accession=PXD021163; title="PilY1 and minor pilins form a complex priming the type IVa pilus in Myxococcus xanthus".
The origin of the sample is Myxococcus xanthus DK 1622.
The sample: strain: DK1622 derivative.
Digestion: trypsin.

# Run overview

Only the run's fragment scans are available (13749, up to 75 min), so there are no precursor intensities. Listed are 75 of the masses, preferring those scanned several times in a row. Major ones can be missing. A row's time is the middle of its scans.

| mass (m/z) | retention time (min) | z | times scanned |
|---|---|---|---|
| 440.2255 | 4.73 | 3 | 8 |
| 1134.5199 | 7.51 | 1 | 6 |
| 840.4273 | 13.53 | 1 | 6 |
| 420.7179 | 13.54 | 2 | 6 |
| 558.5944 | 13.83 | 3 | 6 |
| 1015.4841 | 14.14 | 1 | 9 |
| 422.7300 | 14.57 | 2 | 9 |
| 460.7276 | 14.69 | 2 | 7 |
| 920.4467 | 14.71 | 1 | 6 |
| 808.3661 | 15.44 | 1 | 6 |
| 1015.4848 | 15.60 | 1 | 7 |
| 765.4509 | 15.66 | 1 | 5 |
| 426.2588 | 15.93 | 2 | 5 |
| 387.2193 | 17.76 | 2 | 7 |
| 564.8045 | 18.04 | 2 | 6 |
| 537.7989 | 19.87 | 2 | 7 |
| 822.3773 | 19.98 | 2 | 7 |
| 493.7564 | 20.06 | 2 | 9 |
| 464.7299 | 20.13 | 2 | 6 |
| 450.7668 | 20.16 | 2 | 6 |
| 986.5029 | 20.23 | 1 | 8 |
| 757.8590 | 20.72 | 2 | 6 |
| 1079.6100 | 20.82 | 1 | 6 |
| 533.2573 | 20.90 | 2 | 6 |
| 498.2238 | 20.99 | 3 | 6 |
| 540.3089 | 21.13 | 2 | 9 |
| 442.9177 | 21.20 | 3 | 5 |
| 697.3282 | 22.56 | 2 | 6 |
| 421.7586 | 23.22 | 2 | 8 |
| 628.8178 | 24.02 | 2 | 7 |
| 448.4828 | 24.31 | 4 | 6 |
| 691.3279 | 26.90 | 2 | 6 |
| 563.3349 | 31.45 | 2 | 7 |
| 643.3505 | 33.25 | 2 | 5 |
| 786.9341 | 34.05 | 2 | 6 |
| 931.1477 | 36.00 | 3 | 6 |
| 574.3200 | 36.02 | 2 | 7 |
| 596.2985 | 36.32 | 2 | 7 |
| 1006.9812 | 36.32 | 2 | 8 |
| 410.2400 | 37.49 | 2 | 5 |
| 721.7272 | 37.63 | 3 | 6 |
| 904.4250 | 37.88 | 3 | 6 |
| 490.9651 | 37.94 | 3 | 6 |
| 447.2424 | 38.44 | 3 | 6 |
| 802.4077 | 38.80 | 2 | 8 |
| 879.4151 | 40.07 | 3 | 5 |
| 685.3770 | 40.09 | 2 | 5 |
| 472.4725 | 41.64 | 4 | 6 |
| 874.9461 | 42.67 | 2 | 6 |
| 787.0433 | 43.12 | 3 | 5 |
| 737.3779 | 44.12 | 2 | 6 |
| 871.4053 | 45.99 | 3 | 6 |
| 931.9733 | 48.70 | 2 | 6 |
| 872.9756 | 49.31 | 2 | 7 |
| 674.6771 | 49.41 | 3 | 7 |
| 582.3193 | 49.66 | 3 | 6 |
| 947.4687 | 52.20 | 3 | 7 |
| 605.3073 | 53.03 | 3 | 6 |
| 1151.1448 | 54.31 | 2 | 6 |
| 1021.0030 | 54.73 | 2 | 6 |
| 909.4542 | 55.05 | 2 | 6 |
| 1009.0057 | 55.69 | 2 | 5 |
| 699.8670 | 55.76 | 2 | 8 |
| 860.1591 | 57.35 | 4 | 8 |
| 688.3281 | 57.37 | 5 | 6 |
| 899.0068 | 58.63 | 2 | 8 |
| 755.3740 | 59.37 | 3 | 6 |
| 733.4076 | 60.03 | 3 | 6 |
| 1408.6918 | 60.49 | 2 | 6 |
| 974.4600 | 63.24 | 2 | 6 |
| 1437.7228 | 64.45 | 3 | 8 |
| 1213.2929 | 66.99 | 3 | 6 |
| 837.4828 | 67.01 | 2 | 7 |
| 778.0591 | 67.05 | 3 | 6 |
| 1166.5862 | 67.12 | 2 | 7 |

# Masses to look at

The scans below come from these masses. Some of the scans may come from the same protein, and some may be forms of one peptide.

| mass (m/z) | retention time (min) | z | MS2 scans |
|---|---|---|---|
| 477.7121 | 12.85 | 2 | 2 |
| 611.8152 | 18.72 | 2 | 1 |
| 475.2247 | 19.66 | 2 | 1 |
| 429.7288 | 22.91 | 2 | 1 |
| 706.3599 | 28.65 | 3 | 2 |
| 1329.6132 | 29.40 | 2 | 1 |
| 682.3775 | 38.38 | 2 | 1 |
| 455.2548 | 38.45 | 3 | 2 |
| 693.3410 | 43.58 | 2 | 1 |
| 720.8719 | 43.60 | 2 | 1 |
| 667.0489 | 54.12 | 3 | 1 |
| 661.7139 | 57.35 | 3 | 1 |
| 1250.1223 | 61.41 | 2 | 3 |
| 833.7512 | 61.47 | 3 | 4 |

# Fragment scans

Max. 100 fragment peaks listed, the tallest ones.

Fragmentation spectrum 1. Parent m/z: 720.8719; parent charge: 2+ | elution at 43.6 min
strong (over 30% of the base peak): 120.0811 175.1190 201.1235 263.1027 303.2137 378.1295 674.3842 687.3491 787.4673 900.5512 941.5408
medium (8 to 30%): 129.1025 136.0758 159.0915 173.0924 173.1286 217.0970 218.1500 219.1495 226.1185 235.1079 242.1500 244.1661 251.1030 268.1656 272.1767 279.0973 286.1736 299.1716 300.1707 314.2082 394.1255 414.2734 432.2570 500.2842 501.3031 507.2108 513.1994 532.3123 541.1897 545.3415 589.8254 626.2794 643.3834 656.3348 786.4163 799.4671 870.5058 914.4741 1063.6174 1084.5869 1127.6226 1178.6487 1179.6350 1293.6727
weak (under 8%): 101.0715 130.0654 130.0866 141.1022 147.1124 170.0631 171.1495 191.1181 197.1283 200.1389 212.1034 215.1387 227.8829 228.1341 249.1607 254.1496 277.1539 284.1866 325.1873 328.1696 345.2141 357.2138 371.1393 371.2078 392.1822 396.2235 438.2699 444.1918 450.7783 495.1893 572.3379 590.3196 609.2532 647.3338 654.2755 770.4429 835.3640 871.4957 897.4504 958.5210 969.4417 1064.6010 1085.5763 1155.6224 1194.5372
Best match: FDDYLLELEKR
Reliability: secure
Assignments:
175.1190,y1+
303.2137,y2+
432.2570,y3+
545.3415,y4+
674.3842,y5+
787.4673,y6+
900.5512,y7+
450.7783,y7++
1063.6174,y8+
532.3123,y8++
1178.6487,y9+
589.8254,y9++
1293.6727,y10+
647.3338,y10++
263.1027,b2+
378.1295,b3+
541.1897,b4+
654.2755,b5+
770.4429,y6-NH3+
235.1079,a2+
513.1994,a4+
626.2794,a5+
249.1607,int. YL-CO
251.1030,int. DY-CO
277.1539,int. YL
279.0973,int. DY
392.1822,int. DYL
394.1255,int. DDY
507.2108,int. DDYL
120.0811,imm F
136.0758,imm Y

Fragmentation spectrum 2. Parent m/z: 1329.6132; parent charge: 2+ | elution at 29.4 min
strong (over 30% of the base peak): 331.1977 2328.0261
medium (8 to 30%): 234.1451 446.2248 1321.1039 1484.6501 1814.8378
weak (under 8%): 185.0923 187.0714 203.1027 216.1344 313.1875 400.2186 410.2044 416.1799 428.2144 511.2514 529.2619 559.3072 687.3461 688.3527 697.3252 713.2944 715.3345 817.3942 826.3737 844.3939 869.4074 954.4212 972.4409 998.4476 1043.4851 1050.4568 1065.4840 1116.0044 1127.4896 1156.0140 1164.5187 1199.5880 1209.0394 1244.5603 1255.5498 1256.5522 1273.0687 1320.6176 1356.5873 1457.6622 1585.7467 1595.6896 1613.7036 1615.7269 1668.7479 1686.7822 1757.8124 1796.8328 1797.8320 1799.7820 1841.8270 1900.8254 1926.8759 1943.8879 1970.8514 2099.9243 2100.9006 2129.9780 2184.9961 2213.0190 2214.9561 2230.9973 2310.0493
Best match: LGAGETWEGATQEERPEEEIDPSK
Reliability: secure
Assignments:
234.1451,y2+
331.1977,y3+
446.2248,y4+
559.3072,y5+
688.3527,y6+
817.3942,y7+
1043.4851,y9+
1199.5880,y10+
1457.6622,y12+
1585.7467,y13+
1686.7822,y14+
1757.8124,y15+
1814.8378,y16+
1943.8879,y17+
2129.9780,y18+
1065.4840,y18++
2230.9973,y19+
1116.0044,y19++
1209.0394,y21++
1244.5603,y22++
1273.0687,y23++
428.2144,b5+
529.2619,b6+
715.3345,b7+
844.3939,b8+
972.4409,b10+
1615.7269,b15+
1841.8270,b17+
1970.8514,b18+
2099.9243,b19+
1050.4568,b19++
2213.0190,b20+
2328.0261,b21+
1164.5187,b21++
1256.5522,b23++
216.1344,y2-H2O+
313.1875,y3-H2O+
1668.7479,y14-H2O+
1796.8328,y16-H2O+
1797.8320,y16-NH3+
1926.8759,y17-NH3+
410.2044,b5-H2O+
511.2514,b6-H2O+
697.3252,b7-H2O+
826.3737,b8-H2O+
954.4212,b10-H2O+
1156.0140,b21-NH3++
400.2186,a5+
687.3461,a7+
2184.9961,a20+
1320.6176,precursor-H2O++
1321.1039,precursor-NH3++
185.0923,int. PS
187.0714,int. GE
713.2944,int. PEEEID

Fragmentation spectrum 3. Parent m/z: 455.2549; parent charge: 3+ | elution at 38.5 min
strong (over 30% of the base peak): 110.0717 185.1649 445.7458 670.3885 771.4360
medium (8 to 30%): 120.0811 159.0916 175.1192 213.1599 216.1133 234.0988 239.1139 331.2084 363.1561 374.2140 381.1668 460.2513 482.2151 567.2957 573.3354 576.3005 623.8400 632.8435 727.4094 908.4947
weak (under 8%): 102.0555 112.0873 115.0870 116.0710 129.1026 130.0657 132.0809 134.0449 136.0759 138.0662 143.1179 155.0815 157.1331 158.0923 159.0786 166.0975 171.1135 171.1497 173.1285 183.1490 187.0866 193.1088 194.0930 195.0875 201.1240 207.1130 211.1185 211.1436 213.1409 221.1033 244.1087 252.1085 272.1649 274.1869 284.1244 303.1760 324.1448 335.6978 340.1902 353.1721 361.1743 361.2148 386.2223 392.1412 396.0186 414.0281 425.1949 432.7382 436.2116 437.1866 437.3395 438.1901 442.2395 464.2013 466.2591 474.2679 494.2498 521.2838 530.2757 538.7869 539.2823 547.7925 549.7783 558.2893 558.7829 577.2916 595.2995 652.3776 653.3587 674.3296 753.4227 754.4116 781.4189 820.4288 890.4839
Best match: VLGWHTPLEGVR
Reliability: secure
Assignments:
175.1192,y1+
274.1869,y2+
331.2084,y3+
460.2513,y4+
573.3354,y5+
670.3885,y6+
335.6978,y6++
771.4360,y7+
386.2223,y7++
908.4947,y8+
547.7925,y9++
576.3005,y10++
632.8435,y11++
213.1599,b2+
158.0923,y1-NH3+
442.2395,y4-H2O+
652.3776,y6-H2O+
653.3587,y6-NH3+
753.4227,y7-H2O+
754.4116,y7-NH3+
890.4839,y8-H2O+
445.7458,y8-H2O++
538.7869,y9-H2O++
539.2823,y9-NH3++
567.2957,y10-H2O++
623.8400,y11-H2O++
185.1649,a2+
143.1179,int. LG-CO
171.1135,int. LG
183.1490,int. PL-CO
211.1185,int. HT-CO
211.1436,int. PL
216.1133,int. GW-CO
221.1033,int. HT-H2O
239.1139,int. HT
244.1087,int. GW
324.1448,int. WH
381.1668,int. GWH
425.1949,int. WHT
482.2151,int. GWHT
494.2498,int. LGWH
102.0555,imm E
110.0717,imm H
112.0873,imm R-NH3
159.0916,imm W

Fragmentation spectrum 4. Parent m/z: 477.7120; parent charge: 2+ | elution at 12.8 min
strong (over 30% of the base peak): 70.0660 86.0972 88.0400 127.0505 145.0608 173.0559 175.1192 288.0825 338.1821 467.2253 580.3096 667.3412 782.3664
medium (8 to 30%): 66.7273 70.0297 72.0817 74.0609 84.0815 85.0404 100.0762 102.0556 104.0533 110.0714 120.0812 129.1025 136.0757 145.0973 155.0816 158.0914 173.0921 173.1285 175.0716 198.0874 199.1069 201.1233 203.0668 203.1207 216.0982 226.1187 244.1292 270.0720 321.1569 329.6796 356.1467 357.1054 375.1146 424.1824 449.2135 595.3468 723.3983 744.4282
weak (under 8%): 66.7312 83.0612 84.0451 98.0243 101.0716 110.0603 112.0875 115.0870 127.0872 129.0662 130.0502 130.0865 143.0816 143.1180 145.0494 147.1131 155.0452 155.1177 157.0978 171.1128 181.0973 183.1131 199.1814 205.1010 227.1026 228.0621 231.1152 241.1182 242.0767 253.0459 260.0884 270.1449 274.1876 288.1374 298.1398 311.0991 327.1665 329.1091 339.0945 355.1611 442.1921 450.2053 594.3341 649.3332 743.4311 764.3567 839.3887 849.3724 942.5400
Best match: DGDSLEYR
Reliability: secure
Assignments:
175.1192,y1+
338.1821,y2+
467.2253,y3+
580.3096,y4+
667.3412,y5+
782.3664,y6+
839.3887,y7+
173.0559,b2+
288.0825,b3+
375.1146,b4+
158.0914,y1-NH3+
321.1569,y2-NH3+
449.2135,y3-H2O+
649.3332,y5-H2O+
764.3567,y6-H2O+
155.0452,b2-H2O+
270.0720,b3-H2O+
357.1054,b4-H2O+
88.0400,a1+
145.0608,a2+
260.0884,a3+
173.1285,int. SL-CO
175.0716,int. DS-CO
183.1131,int. SL-H2O
201.1233,int. SL
203.0668,int. DS
84.0451,imm E-H2O
86.0972,imm L/I
102.0556,imm E
112.0875,imm R-NH3
136.0757,imm Y

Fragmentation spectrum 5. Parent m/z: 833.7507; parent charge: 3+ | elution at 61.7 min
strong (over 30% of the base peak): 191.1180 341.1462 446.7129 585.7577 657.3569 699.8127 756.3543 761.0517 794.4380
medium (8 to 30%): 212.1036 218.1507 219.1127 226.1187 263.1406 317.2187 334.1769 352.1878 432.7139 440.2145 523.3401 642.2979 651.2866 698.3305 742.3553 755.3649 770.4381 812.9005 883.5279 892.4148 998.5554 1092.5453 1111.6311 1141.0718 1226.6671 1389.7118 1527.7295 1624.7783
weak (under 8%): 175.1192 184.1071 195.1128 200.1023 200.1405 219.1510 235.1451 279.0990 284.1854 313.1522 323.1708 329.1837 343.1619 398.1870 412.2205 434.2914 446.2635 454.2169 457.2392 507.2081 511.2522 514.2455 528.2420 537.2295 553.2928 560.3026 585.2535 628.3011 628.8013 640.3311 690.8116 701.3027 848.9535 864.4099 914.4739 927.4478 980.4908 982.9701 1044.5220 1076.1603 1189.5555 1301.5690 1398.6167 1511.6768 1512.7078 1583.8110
Best match: AFPPQMMLGHYDLDLLPNEVAK
Reliability: secure
Assignments:
218.1507,y2+
317.2187,y3+
446.2635,y4+
560.3026,y5+
657.3569,y6+
329.1837,y6++
770.4381,y7+
883.5279,y8+
998.5554,y9+
1111.6311,y10+
1226.6671,y11+
1389.7118,y12+
1583.8110,y14+
848.9535,y15++
914.4739,y16++
1092.5453,y19++
1141.0718,y20++
761.0517,y20+++
219.1127,b2+
200.1405,y2-H2O+
640.3311,y6-NH3+
628.3011,b11-H2O++
742.3553,b13-H2O++
191.1180,a2+
323.1708,int. PPQ
341.1462,int. PNE
343.1619,int. NEV
440.2145,int. PNEV
507.2081,int. YDLD
511.2522,int. PNEVA
585.2535,int. PPQMM
628.8013,b11-H2O++ iso1

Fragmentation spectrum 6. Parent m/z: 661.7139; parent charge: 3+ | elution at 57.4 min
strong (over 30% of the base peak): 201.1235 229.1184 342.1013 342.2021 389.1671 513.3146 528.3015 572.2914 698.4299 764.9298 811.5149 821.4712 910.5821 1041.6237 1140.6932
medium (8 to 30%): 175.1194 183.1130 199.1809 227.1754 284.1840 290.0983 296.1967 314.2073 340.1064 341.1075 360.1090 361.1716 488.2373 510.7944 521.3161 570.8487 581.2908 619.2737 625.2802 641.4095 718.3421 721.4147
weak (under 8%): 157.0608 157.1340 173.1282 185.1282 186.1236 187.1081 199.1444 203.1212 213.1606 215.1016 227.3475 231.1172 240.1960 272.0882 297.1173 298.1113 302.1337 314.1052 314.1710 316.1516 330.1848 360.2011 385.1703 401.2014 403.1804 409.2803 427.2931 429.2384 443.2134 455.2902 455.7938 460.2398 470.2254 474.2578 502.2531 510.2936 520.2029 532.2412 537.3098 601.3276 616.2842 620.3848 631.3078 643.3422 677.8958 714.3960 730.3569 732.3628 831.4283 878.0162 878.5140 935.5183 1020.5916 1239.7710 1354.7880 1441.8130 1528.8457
Best match: LDIISSDVVMVLGKPQIR
Reliability: secure
Assignments:
175.1194,y1+
513.3146,y4+
641.4095,y5+
698.4299,y6+
811.5149,y7+
910.5821,y8+
455.7938,y8++
1041.6237,y9+
521.3161,y9++
1140.6932,y10+
570.8487,y10++
1239.7710,y11+
620.3848,y11++
1354.7880,y12+
677.8958,y12++
1441.8130,y13+
721.4147,y13++
1528.8457,y14+
764.9298,y14++
821.4712,y15++
878.0162,y16++
935.5183,y17++
229.1184,b2+
342.2021,b3+
455.2902,b4+
201.1235,a2+
314.2073,a3+
427.2931,a4+
186.1236,int. GK
187.1081,int. DV-CO
199.1444,int. VV
199.1809,int. II-CO
203.1212,int. VM-CO
213.1606,int. VL
215.1016,int. DV
227.1754,int. II
231.1172,int. VM
272.0882,int. SSD-H2O
290.0983,int. SSD
302.1337,int. SDV
314.1710,int. DVV
330.1848,int. VVM
389.1671,int. SSDV
401.2014,int. SDVV
403.1804,int. ISSD
878.5140,y16++ iso1

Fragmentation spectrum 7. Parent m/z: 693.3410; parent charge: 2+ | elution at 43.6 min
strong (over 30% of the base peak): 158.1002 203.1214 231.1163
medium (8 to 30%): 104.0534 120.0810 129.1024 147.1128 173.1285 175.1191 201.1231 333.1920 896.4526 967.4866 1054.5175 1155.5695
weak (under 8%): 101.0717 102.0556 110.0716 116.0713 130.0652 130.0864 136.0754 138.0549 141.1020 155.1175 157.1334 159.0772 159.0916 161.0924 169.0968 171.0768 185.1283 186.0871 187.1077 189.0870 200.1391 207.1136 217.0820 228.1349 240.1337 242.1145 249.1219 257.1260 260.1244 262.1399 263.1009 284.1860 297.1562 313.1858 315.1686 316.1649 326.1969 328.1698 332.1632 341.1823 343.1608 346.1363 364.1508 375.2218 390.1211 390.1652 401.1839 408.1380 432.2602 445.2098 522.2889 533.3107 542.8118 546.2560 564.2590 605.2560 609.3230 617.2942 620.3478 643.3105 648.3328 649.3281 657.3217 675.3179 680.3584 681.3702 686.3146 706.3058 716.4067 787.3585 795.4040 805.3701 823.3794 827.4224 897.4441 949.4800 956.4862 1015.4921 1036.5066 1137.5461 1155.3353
Best match: MVTSATFDTVWK
Reliability: secure
Assignments:
147.1128,y1+
333.1920,y2+
432.2602,y3+
533.3107,y4+
648.3328,y5+
795.4040,y6+
896.4526,y7+
967.4866,y8+
1054.5175,y9+
1155.5695,y10+
231.1163,b2+
332.1632,b3+
129.1024,y1-H2O+
130.0864,y1-NH3+
316.1649,y2-NH3+
949.4800,y8-H2O+
1036.5066,y9-H2O+
1137.5461,y10-H2O+
401.1839,b4-H2O+
203.1214,a2+
159.0772,int. SA
161.0924,int. TS-CO
171.0768,int. TS-H2O
189.0870,int. TS
217.0820,int. DT
242.1145,int. TSA-H2O
249.1219,int. TF
260.1244,int. TSA
263.1009,int. FD
364.1508,int. TFD
104.0534,imm M
120.0810,imm F
159.0916,imm W
Likely also present: SLNNQFASFIDK (2+, m/z 692.35): b2+ 201.1231, y2+ 262.1399, b3+ 315.1686, y3+ 375.2218, y4+ 522.2889, y5+ 609.3230, y6+ 680.3584

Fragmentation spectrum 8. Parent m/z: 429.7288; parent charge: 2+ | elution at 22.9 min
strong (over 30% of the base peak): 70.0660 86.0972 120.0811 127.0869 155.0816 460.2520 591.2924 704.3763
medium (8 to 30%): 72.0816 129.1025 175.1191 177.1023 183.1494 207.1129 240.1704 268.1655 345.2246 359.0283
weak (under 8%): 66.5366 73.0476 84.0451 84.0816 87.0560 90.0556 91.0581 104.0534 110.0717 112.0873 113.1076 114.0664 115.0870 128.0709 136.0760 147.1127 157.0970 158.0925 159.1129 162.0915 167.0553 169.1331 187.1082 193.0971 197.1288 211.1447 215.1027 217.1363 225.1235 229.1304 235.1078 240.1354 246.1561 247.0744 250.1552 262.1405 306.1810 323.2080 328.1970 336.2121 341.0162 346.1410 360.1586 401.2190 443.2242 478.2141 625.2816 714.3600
Best match: GPLMDVAR
Reliability: secure
Assignments:
175.1191,y1+
246.1561,y2+
345.2246,y3+
460.2520,y4+
591.2924,y5+
704.3763,y6+
401.2190,y7++
155.0816,b2+
268.1655,b3+
158.0925,y1-NH3+
229.1304,y2-NH3+
328.1970,y3-NH3+
443.2242,y4-NH3+
250.1552,b3-H2O+
127.0869,a2+
240.1704,a3+
183.1494,int. PL-CO
187.1082,int. DV-CO
211.1447,int. PL
215.1027,int. DV
247.0744,int. MD
346.1410,int. MDV
360.1586,int. LMD
70.0660,imm P
72.0816,imm V
86.0972,imm L/I
104.0534,imm M
112.0873,imm R-NH3

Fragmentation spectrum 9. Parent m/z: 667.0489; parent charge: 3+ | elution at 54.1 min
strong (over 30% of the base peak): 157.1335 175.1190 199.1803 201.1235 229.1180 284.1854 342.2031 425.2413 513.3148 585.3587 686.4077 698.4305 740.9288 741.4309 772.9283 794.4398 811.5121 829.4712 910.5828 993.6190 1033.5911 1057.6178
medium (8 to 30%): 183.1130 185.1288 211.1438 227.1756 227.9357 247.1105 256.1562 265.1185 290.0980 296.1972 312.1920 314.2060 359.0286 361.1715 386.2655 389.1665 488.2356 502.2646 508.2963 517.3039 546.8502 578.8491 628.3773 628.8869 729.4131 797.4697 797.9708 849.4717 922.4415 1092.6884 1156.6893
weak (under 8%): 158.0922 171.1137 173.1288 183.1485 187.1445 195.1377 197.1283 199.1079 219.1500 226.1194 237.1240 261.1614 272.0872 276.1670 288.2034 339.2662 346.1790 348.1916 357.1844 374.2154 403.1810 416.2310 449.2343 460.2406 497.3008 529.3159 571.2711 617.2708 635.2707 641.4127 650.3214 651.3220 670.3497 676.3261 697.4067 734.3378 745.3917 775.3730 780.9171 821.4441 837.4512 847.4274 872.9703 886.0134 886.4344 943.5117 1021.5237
Against scan 6, the neutral mass is about 16.01 Da heavier. Shared peaks include scan 6's b2+, b3+, y1+, y4+, y5+, y6+, y7+ and y8+. Shifted by that mass, divided by the ion's charge: that scan's y9+ to 1057.6178, y9++ to 529.3159, y10+ to 1156.6893, y10++ to 578.8491, y11++ to 628.3773.
Best match: LDIISSDVVM[+15.9949]VLGKPQIR
Reliability: secure
Assignments:
175.1190,y1+
288.2034,y2+
513.3148,y4+
641.4127,y5+
698.4305,y6+
811.5121,y7+
910.5828,y8+
1057.6178,y9+
529.3159,y9++
1156.6893,y10+
578.8491,y10++
628.3773,y11++
729.4131,y13++
772.9283,y14++
829.4712,y15++
886.0134,y16++
229.1180,b2+
342.2031,b3+
158.0922,y1-NH3+
993.6190,y9-CH4SO+
1092.6884,y10-CH4SO+
546.8502,y10-CH4SO++
740.9288,y14-CH4SO++
797.4697,y15-CH4SO++
201.1235,a2+
314.2060,a3+
171.1137,int. LG
199.1803,int. II-CO
226.1194,int. PQ
227.1756,int. II
247.1105,int. VM[+15.9949]
272.0872,int. SSD-H2O
290.0980,int. SSD
346.1790,int. VVM[+15.9949]
389.1665,int. SSDV
403.1810,int. ISSD
741.4309,y14-CH4SO++ iso1
797.9708,y15-CH4SO++ iso1

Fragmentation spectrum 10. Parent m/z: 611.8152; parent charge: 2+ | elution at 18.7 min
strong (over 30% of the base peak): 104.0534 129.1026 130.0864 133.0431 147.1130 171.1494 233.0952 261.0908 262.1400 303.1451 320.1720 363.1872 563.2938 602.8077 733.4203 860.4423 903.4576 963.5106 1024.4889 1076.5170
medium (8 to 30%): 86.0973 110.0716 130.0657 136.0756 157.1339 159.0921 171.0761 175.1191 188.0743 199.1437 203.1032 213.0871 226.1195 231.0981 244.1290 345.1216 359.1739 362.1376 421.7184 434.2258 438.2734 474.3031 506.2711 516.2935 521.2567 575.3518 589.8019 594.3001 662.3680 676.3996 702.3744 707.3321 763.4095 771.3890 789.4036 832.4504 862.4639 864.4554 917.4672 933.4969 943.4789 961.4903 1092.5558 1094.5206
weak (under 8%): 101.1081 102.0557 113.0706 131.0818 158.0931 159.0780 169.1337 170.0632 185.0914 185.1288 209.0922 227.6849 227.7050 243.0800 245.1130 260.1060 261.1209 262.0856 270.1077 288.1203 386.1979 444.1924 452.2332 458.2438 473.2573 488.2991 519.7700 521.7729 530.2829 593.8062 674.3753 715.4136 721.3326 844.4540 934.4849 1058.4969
Best match: YRPVWSATDK
Reliability: secure
Assignments:
147.1130,y1+
262.1400,y2+
363.1872,y3+
434.2258,y4+
521.2567,y5+
707.3321,y6+
903.4576,y8+
452.2332,y8++
530.2829,y9++
320.1720,b2+
516.2935,b4+
702.3744,b5+
789.4036,b6+
860.4423,b7+
961.4903,b8+
1076.5170,b9+
129.1026,y1-H2O+
130.0864,y1-NH3+
244.1290,y2-H2O+
245.1130,y2-NH3+
521.7729,y9-NH3++
303.1451,b2-NH3+
771.3890,b6-H2O+
386.1979,b6-H2O++
421.7184,b7-H2O++
943.4789,b8-H2O+
1058.4969,b9-H2O+
488.2991,a4+
674.3753,a5+
832.4504,a7+
933.4969,a8+
602.8077,precursor-H2O++
131.0818,int. SA-CO
159.0780,int. SA
270.1077,int. ATD-H2O
288.1203,int. ATD
101.1081,imm K
136.0756,imm Y
159.0921,imm W

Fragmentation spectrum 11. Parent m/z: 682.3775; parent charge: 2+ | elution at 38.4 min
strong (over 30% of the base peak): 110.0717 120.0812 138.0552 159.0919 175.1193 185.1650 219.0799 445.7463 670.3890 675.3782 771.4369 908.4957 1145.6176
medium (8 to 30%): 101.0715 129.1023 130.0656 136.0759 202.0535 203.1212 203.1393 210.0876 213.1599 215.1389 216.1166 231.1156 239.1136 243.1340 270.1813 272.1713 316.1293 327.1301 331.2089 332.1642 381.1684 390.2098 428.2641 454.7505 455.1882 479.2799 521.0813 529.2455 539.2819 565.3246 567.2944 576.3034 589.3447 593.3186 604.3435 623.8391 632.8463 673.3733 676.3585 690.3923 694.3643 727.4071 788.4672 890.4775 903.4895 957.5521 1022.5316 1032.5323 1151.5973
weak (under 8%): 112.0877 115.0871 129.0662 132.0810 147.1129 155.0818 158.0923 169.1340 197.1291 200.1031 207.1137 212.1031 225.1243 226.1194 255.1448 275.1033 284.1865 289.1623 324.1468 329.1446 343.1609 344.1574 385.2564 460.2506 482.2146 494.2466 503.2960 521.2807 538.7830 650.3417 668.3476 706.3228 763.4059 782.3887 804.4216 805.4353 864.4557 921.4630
The same neutral mass as scan 3, at another charge and at about the same time. Shared peaks include scan 3's y1+, y3+, y4+, y6+, y7+, y8+, y10++ and y11++.
Best match: VLGWHTPLEGVR
Reliability: secure
Assignments:
175.1193,y1+
331.2089,y3+
460.2506,y4+
670.3890,y6+
771.4369,y7+
908.4957,y8+
454.7505,y8++
1151.5973,y10+
576.3034,y10++
632.8463,y11++
213.1599,b2+
270.1813,b3+
593.3186,b5+
694.3643,b6+
158.0923,y1-NH3+
890.4775,y8-H2O+
445.7463,y8-H2O++
538.7830,y9-H2O++
539.2819,y9-NH3++
567.2944,y10-H2O++
623.8391,y11-H2O++
676.3585,b6-H2O+
185.1650,a2+
565.3246,a5+
673.3733,precursor-H2O++
215.1389,int. LE-CO
225.1243,int. LE-H2O
239.1136,int. HT
243.1340,int. LE
324.1468,int. WH
381.1684,int. GWH
482.2146,int. GWHT
110.0717,imm H
112.0877,imm R-NH3
159.0919,imm W
Likely also present: AM[+15.9949]LEDIATLTGGR (2+, m/z 682.35): b2+ 219.0799, y3+ 289.1623, b3+ 332.1642, y4+ 390.2098, y5+ 503.2960, y6+ 604.3435, y7+ 675.3782, y8+ 788.4672, y9+ 903.4895, y10+ 1032.5323, y11+ 1145.6176

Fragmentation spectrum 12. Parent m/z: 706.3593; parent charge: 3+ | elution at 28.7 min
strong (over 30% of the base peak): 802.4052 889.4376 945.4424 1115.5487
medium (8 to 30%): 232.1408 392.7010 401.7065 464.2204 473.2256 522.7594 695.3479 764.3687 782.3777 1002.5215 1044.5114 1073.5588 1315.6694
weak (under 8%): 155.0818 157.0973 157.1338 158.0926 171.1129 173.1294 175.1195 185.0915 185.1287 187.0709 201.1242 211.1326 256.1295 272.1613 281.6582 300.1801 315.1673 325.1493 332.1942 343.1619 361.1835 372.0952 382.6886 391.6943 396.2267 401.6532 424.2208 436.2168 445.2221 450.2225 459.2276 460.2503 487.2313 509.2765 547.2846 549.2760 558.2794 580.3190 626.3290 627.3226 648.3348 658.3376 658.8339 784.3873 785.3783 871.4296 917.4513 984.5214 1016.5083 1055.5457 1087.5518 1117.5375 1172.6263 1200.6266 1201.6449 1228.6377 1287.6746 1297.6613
Best match: RGPPTADSYVALSPGTSVEGR
Reliability: secure
Assignments:
175.1195,y1+
232.1408,y2+
361.1835,y3+
460.2503,y4+
547.2846,y5+
648.3348,y6+
802.4052,y8+
401.7065,y8++
889.4376,y9+
445.2221,y9++
1002.5215,y10+
1073.5588,y11+
1172.6263,y12+
580.3190,b6+
695.3479,b7+
782.3777,b8+
391.6943,b8++
945.4424,b9+
473.2256,b9++
1044.5114,b10+
522.7594,b10++
1115.5487,b11+
558.2794,b11++
1228.6377,b12+
1315.6694,b13+
658.3376,b13++
158.0926,y1-NH3+
785.3783,y8-NH3+
392.7010,y8-H2O++
871.4296,y9-H2O+
436.2168,y9-H2O++
1055.5457,y11-H2O+
281.6582,b6-H2O++
764.3687,b8-H2O+
382.6886,b8-H2O++
464.2204,b9-H2O++
549.2760,b11-H2O++
1297.6613,b13-H2O+
917.4513,a9+
1087.5518,a11+
1287.6746,a13+
155.0818,int. GP
157.0973,int. SP-CO
157.1338,int. AL-CO
171.1129,int. VA
173.1294,int. LS-CO
185.0915,int. SP
185.1287,int. AL
187.0709,int. AD
201.1242,int. LS
256.1295,int. PGT
272.1613,int. ALS
343.1619,int. SPGT
658.8339,b13++ iso1

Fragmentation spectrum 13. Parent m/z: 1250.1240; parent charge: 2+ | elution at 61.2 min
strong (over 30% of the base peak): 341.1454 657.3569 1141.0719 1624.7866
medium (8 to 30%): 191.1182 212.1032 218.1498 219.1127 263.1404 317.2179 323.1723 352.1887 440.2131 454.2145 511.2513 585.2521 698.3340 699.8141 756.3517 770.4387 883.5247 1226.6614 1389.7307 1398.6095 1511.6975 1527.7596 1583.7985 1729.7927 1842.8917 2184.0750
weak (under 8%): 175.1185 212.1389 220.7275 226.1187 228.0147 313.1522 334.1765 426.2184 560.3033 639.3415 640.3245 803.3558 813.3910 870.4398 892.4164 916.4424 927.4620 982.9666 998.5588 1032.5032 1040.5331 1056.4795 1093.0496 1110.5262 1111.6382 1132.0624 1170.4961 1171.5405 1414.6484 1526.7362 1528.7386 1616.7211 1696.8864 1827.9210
The same neutral mass as scan 5, in a different charge state. Shared peaks include scan 5's y7+, y8+, y9+, y10+, y11+, y12+, y14+ and y20++.
Best match: AFPPQMMLGHYDLDLLPNEVAK
Reliability: secure
Assignments:
218.1498,y2+
317.2179,y3+
560.3033,y5+
657.3569,y6+
770.4387,y7+
883.5247,y8+
998.5588,y9+
1111.6382,y10+
1226.6614,y11+
1389.7307,y12+
1583.7985,y14+
1696.8864,y15+
1827.9210,y16+
2184.0750,y19+
1141.0719,y20++
219.1127,b2+
803.3558,b7+
916.4424,b8+
1110.5262,b10+
1616.7211,b14+
1729.7927,b15+
1842.8917,b16+
639.3415,y6-H2O+
640.3245,y6-NH3+
1132.0624,y20-H2O++
191.1182,a2+
212.1032,int. PN
226.1187,int. PQ
323.1723,int. PPQ
341.1454,int. PNE
440.2131,int. PNEV
454.2145,int. PPQM
511.2513,int. PNEVA
585.2521,int. PPQMM
698.3340,int. PPQMML

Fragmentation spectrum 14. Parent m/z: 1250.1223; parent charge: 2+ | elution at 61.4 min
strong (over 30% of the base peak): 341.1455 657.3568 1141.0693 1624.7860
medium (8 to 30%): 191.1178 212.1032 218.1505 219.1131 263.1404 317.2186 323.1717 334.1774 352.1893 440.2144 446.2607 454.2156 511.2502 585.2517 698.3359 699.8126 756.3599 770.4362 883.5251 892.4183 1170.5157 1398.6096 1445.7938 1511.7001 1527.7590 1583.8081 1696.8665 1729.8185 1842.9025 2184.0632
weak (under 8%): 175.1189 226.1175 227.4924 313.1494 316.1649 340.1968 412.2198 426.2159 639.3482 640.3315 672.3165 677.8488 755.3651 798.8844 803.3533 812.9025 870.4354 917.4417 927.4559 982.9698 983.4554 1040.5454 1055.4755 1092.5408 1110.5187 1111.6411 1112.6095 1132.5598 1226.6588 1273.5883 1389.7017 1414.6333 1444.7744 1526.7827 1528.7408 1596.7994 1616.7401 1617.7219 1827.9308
Same neutral mass as scan 5, at another charge and at about the same time. Shared peaks include scan 5's y6+, y7+, y8+, y10+, y11+, y14+, y19++ and y20++.
Best match: AFPPQMMLGHYDLDLLPNEVAK
Reliability: secure
Assignments:
218.1505,y2+
317.2186,y3+
446.2607,y4+
657.3568,y6+
770.4362,y7+
883.5251,y8+
1111.6411,y10+
1226.6588,y11+
1526.7827,y13+
1583.8081,y14+
1696.8665,y15+
1827.9308,y16+
2184.0632,y19+
1092.5408,y19++
1141.0693,y20++
219.1131,b2+
316.1649,b3+
672.3165,b6+
803.3533,b7+
1110.5187,b10+
1273.5883,b11+
1616.7401,b14+
1729.8185,b15+
1842.9025,b16+
639.3482,y6-H2O+
640.3315,y6-NH3+
1132.5598,b20-H2O++
191.1178,a2+
212.1032,int. PN
226.1175,int. PQ
323.1717,int. PPQ
341.1455,int. PNE
440.2144,int. PNEV
511.2502,int. PNEVA
585.2517,int. PPQMM
698.3359,int. PPQMML

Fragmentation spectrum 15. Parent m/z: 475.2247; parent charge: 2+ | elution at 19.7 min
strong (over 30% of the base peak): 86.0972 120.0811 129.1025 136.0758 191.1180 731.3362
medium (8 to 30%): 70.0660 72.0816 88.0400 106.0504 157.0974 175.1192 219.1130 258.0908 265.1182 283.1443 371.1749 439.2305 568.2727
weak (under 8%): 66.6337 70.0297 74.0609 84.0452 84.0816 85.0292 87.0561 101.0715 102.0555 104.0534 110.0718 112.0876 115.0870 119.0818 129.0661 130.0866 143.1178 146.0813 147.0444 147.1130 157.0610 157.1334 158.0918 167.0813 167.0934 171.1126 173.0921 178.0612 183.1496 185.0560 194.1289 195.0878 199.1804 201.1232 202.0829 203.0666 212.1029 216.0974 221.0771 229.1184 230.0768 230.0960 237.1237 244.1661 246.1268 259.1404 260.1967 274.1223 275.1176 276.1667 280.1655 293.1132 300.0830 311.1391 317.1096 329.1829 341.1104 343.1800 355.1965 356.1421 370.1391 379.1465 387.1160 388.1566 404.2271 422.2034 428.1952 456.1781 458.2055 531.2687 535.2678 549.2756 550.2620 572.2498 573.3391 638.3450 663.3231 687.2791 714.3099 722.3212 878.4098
Best match: AFYEYTR
Reliability: secure
Assignments:
175.1192,y1+
276.1667,y2+
439.2305,y3+
568.2727,y4+
731.3362,y5+
878.4098,y6+
219.1130,b2+
158.0918,y1-NH3+
259.1404,y2-NH3+
422.2034,y3-NH3+
550.2620,y4-H2O+
714.3099,y5-NH3+
191.1180,a2+
237.1237,int. YT-CO
265.1182,int. YT
283.1443,int. FY-CO
293.1132,int. YE
311.1391,int. FY
456.1781,int. YEY
74.0609,imm T
84.0452,imm E-H2O
102.0555,imm E
112.0876,imm R-NH3
120.0811,imm F
136.0758,imm Y

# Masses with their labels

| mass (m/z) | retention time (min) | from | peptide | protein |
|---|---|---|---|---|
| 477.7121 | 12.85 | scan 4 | DGDSLEYR | Extracellular protease domain protein (Q1CY62) |
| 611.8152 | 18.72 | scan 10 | YRPVWSATDK | Uncharacterized protein (Q1D4U1) |
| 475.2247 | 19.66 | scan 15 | AFYEYTR | Uncharacterized protein (Q1D4U1) |
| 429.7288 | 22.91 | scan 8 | GPLMDVAR | Extracellular protease domain protein (Q1CY62) |
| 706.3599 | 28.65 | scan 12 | RGPPTADSYVALSPGTSVEGR | Extracellular protease domain protein (Q1CY62) |
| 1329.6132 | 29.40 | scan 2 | LGAGETWEGATQEERPEEEIDPSK | Uncharacterized protein (Q1D4U1) |
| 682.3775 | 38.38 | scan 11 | VLGWHTPLEGVR | Extracellular protease domain protein (Q1CY62) |
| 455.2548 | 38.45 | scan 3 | VLGWHTPLEGVR | Extracellular protease domain protein (Q1CY62) |
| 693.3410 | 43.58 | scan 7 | MVTSATFDTVWK | Uncharacterized protein (Q1D4U1) |
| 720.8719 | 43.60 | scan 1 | FDDYLLELEKR | Uncharacterized protein (Q1D4U1) |
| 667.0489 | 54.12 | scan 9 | LDIISSDVVM[+15.9949]VLGKPQIR | Uncharacterized protein (Q1D4U1) |
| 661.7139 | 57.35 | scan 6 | LDIISSDVVMVLGKPQIR | Uncharacterized protein (Q1D4U1) |
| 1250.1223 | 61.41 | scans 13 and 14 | AFPPQMMLGHYDLDLLPNEVAK | Uncharacterized protein (Q1D4U1) |
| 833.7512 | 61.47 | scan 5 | AFPPQMMLGHYDLDLLPNEVAK | Uncharacterized protein (Q1D4U1) |

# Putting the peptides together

- Scans 1, 2, 5, 6, 7, 9, 10, 13, 14 and 15: 7 peptides of Uncharacterized protein (MXAN_4157, Q1D4U1). These scans cover residues 114-124, 139-145, 156-165, 169-186, 207-218, 248-269 and 302-325 of its 329 residues.
- Scans 3, 4, 8, 11 and 12: 4 peptides of Extracellular protease domain protein (MXAN_6539, Q1CY62). These scans cover residues 78-89, 98-105, 111-131 and 152-159 of its 187 residues.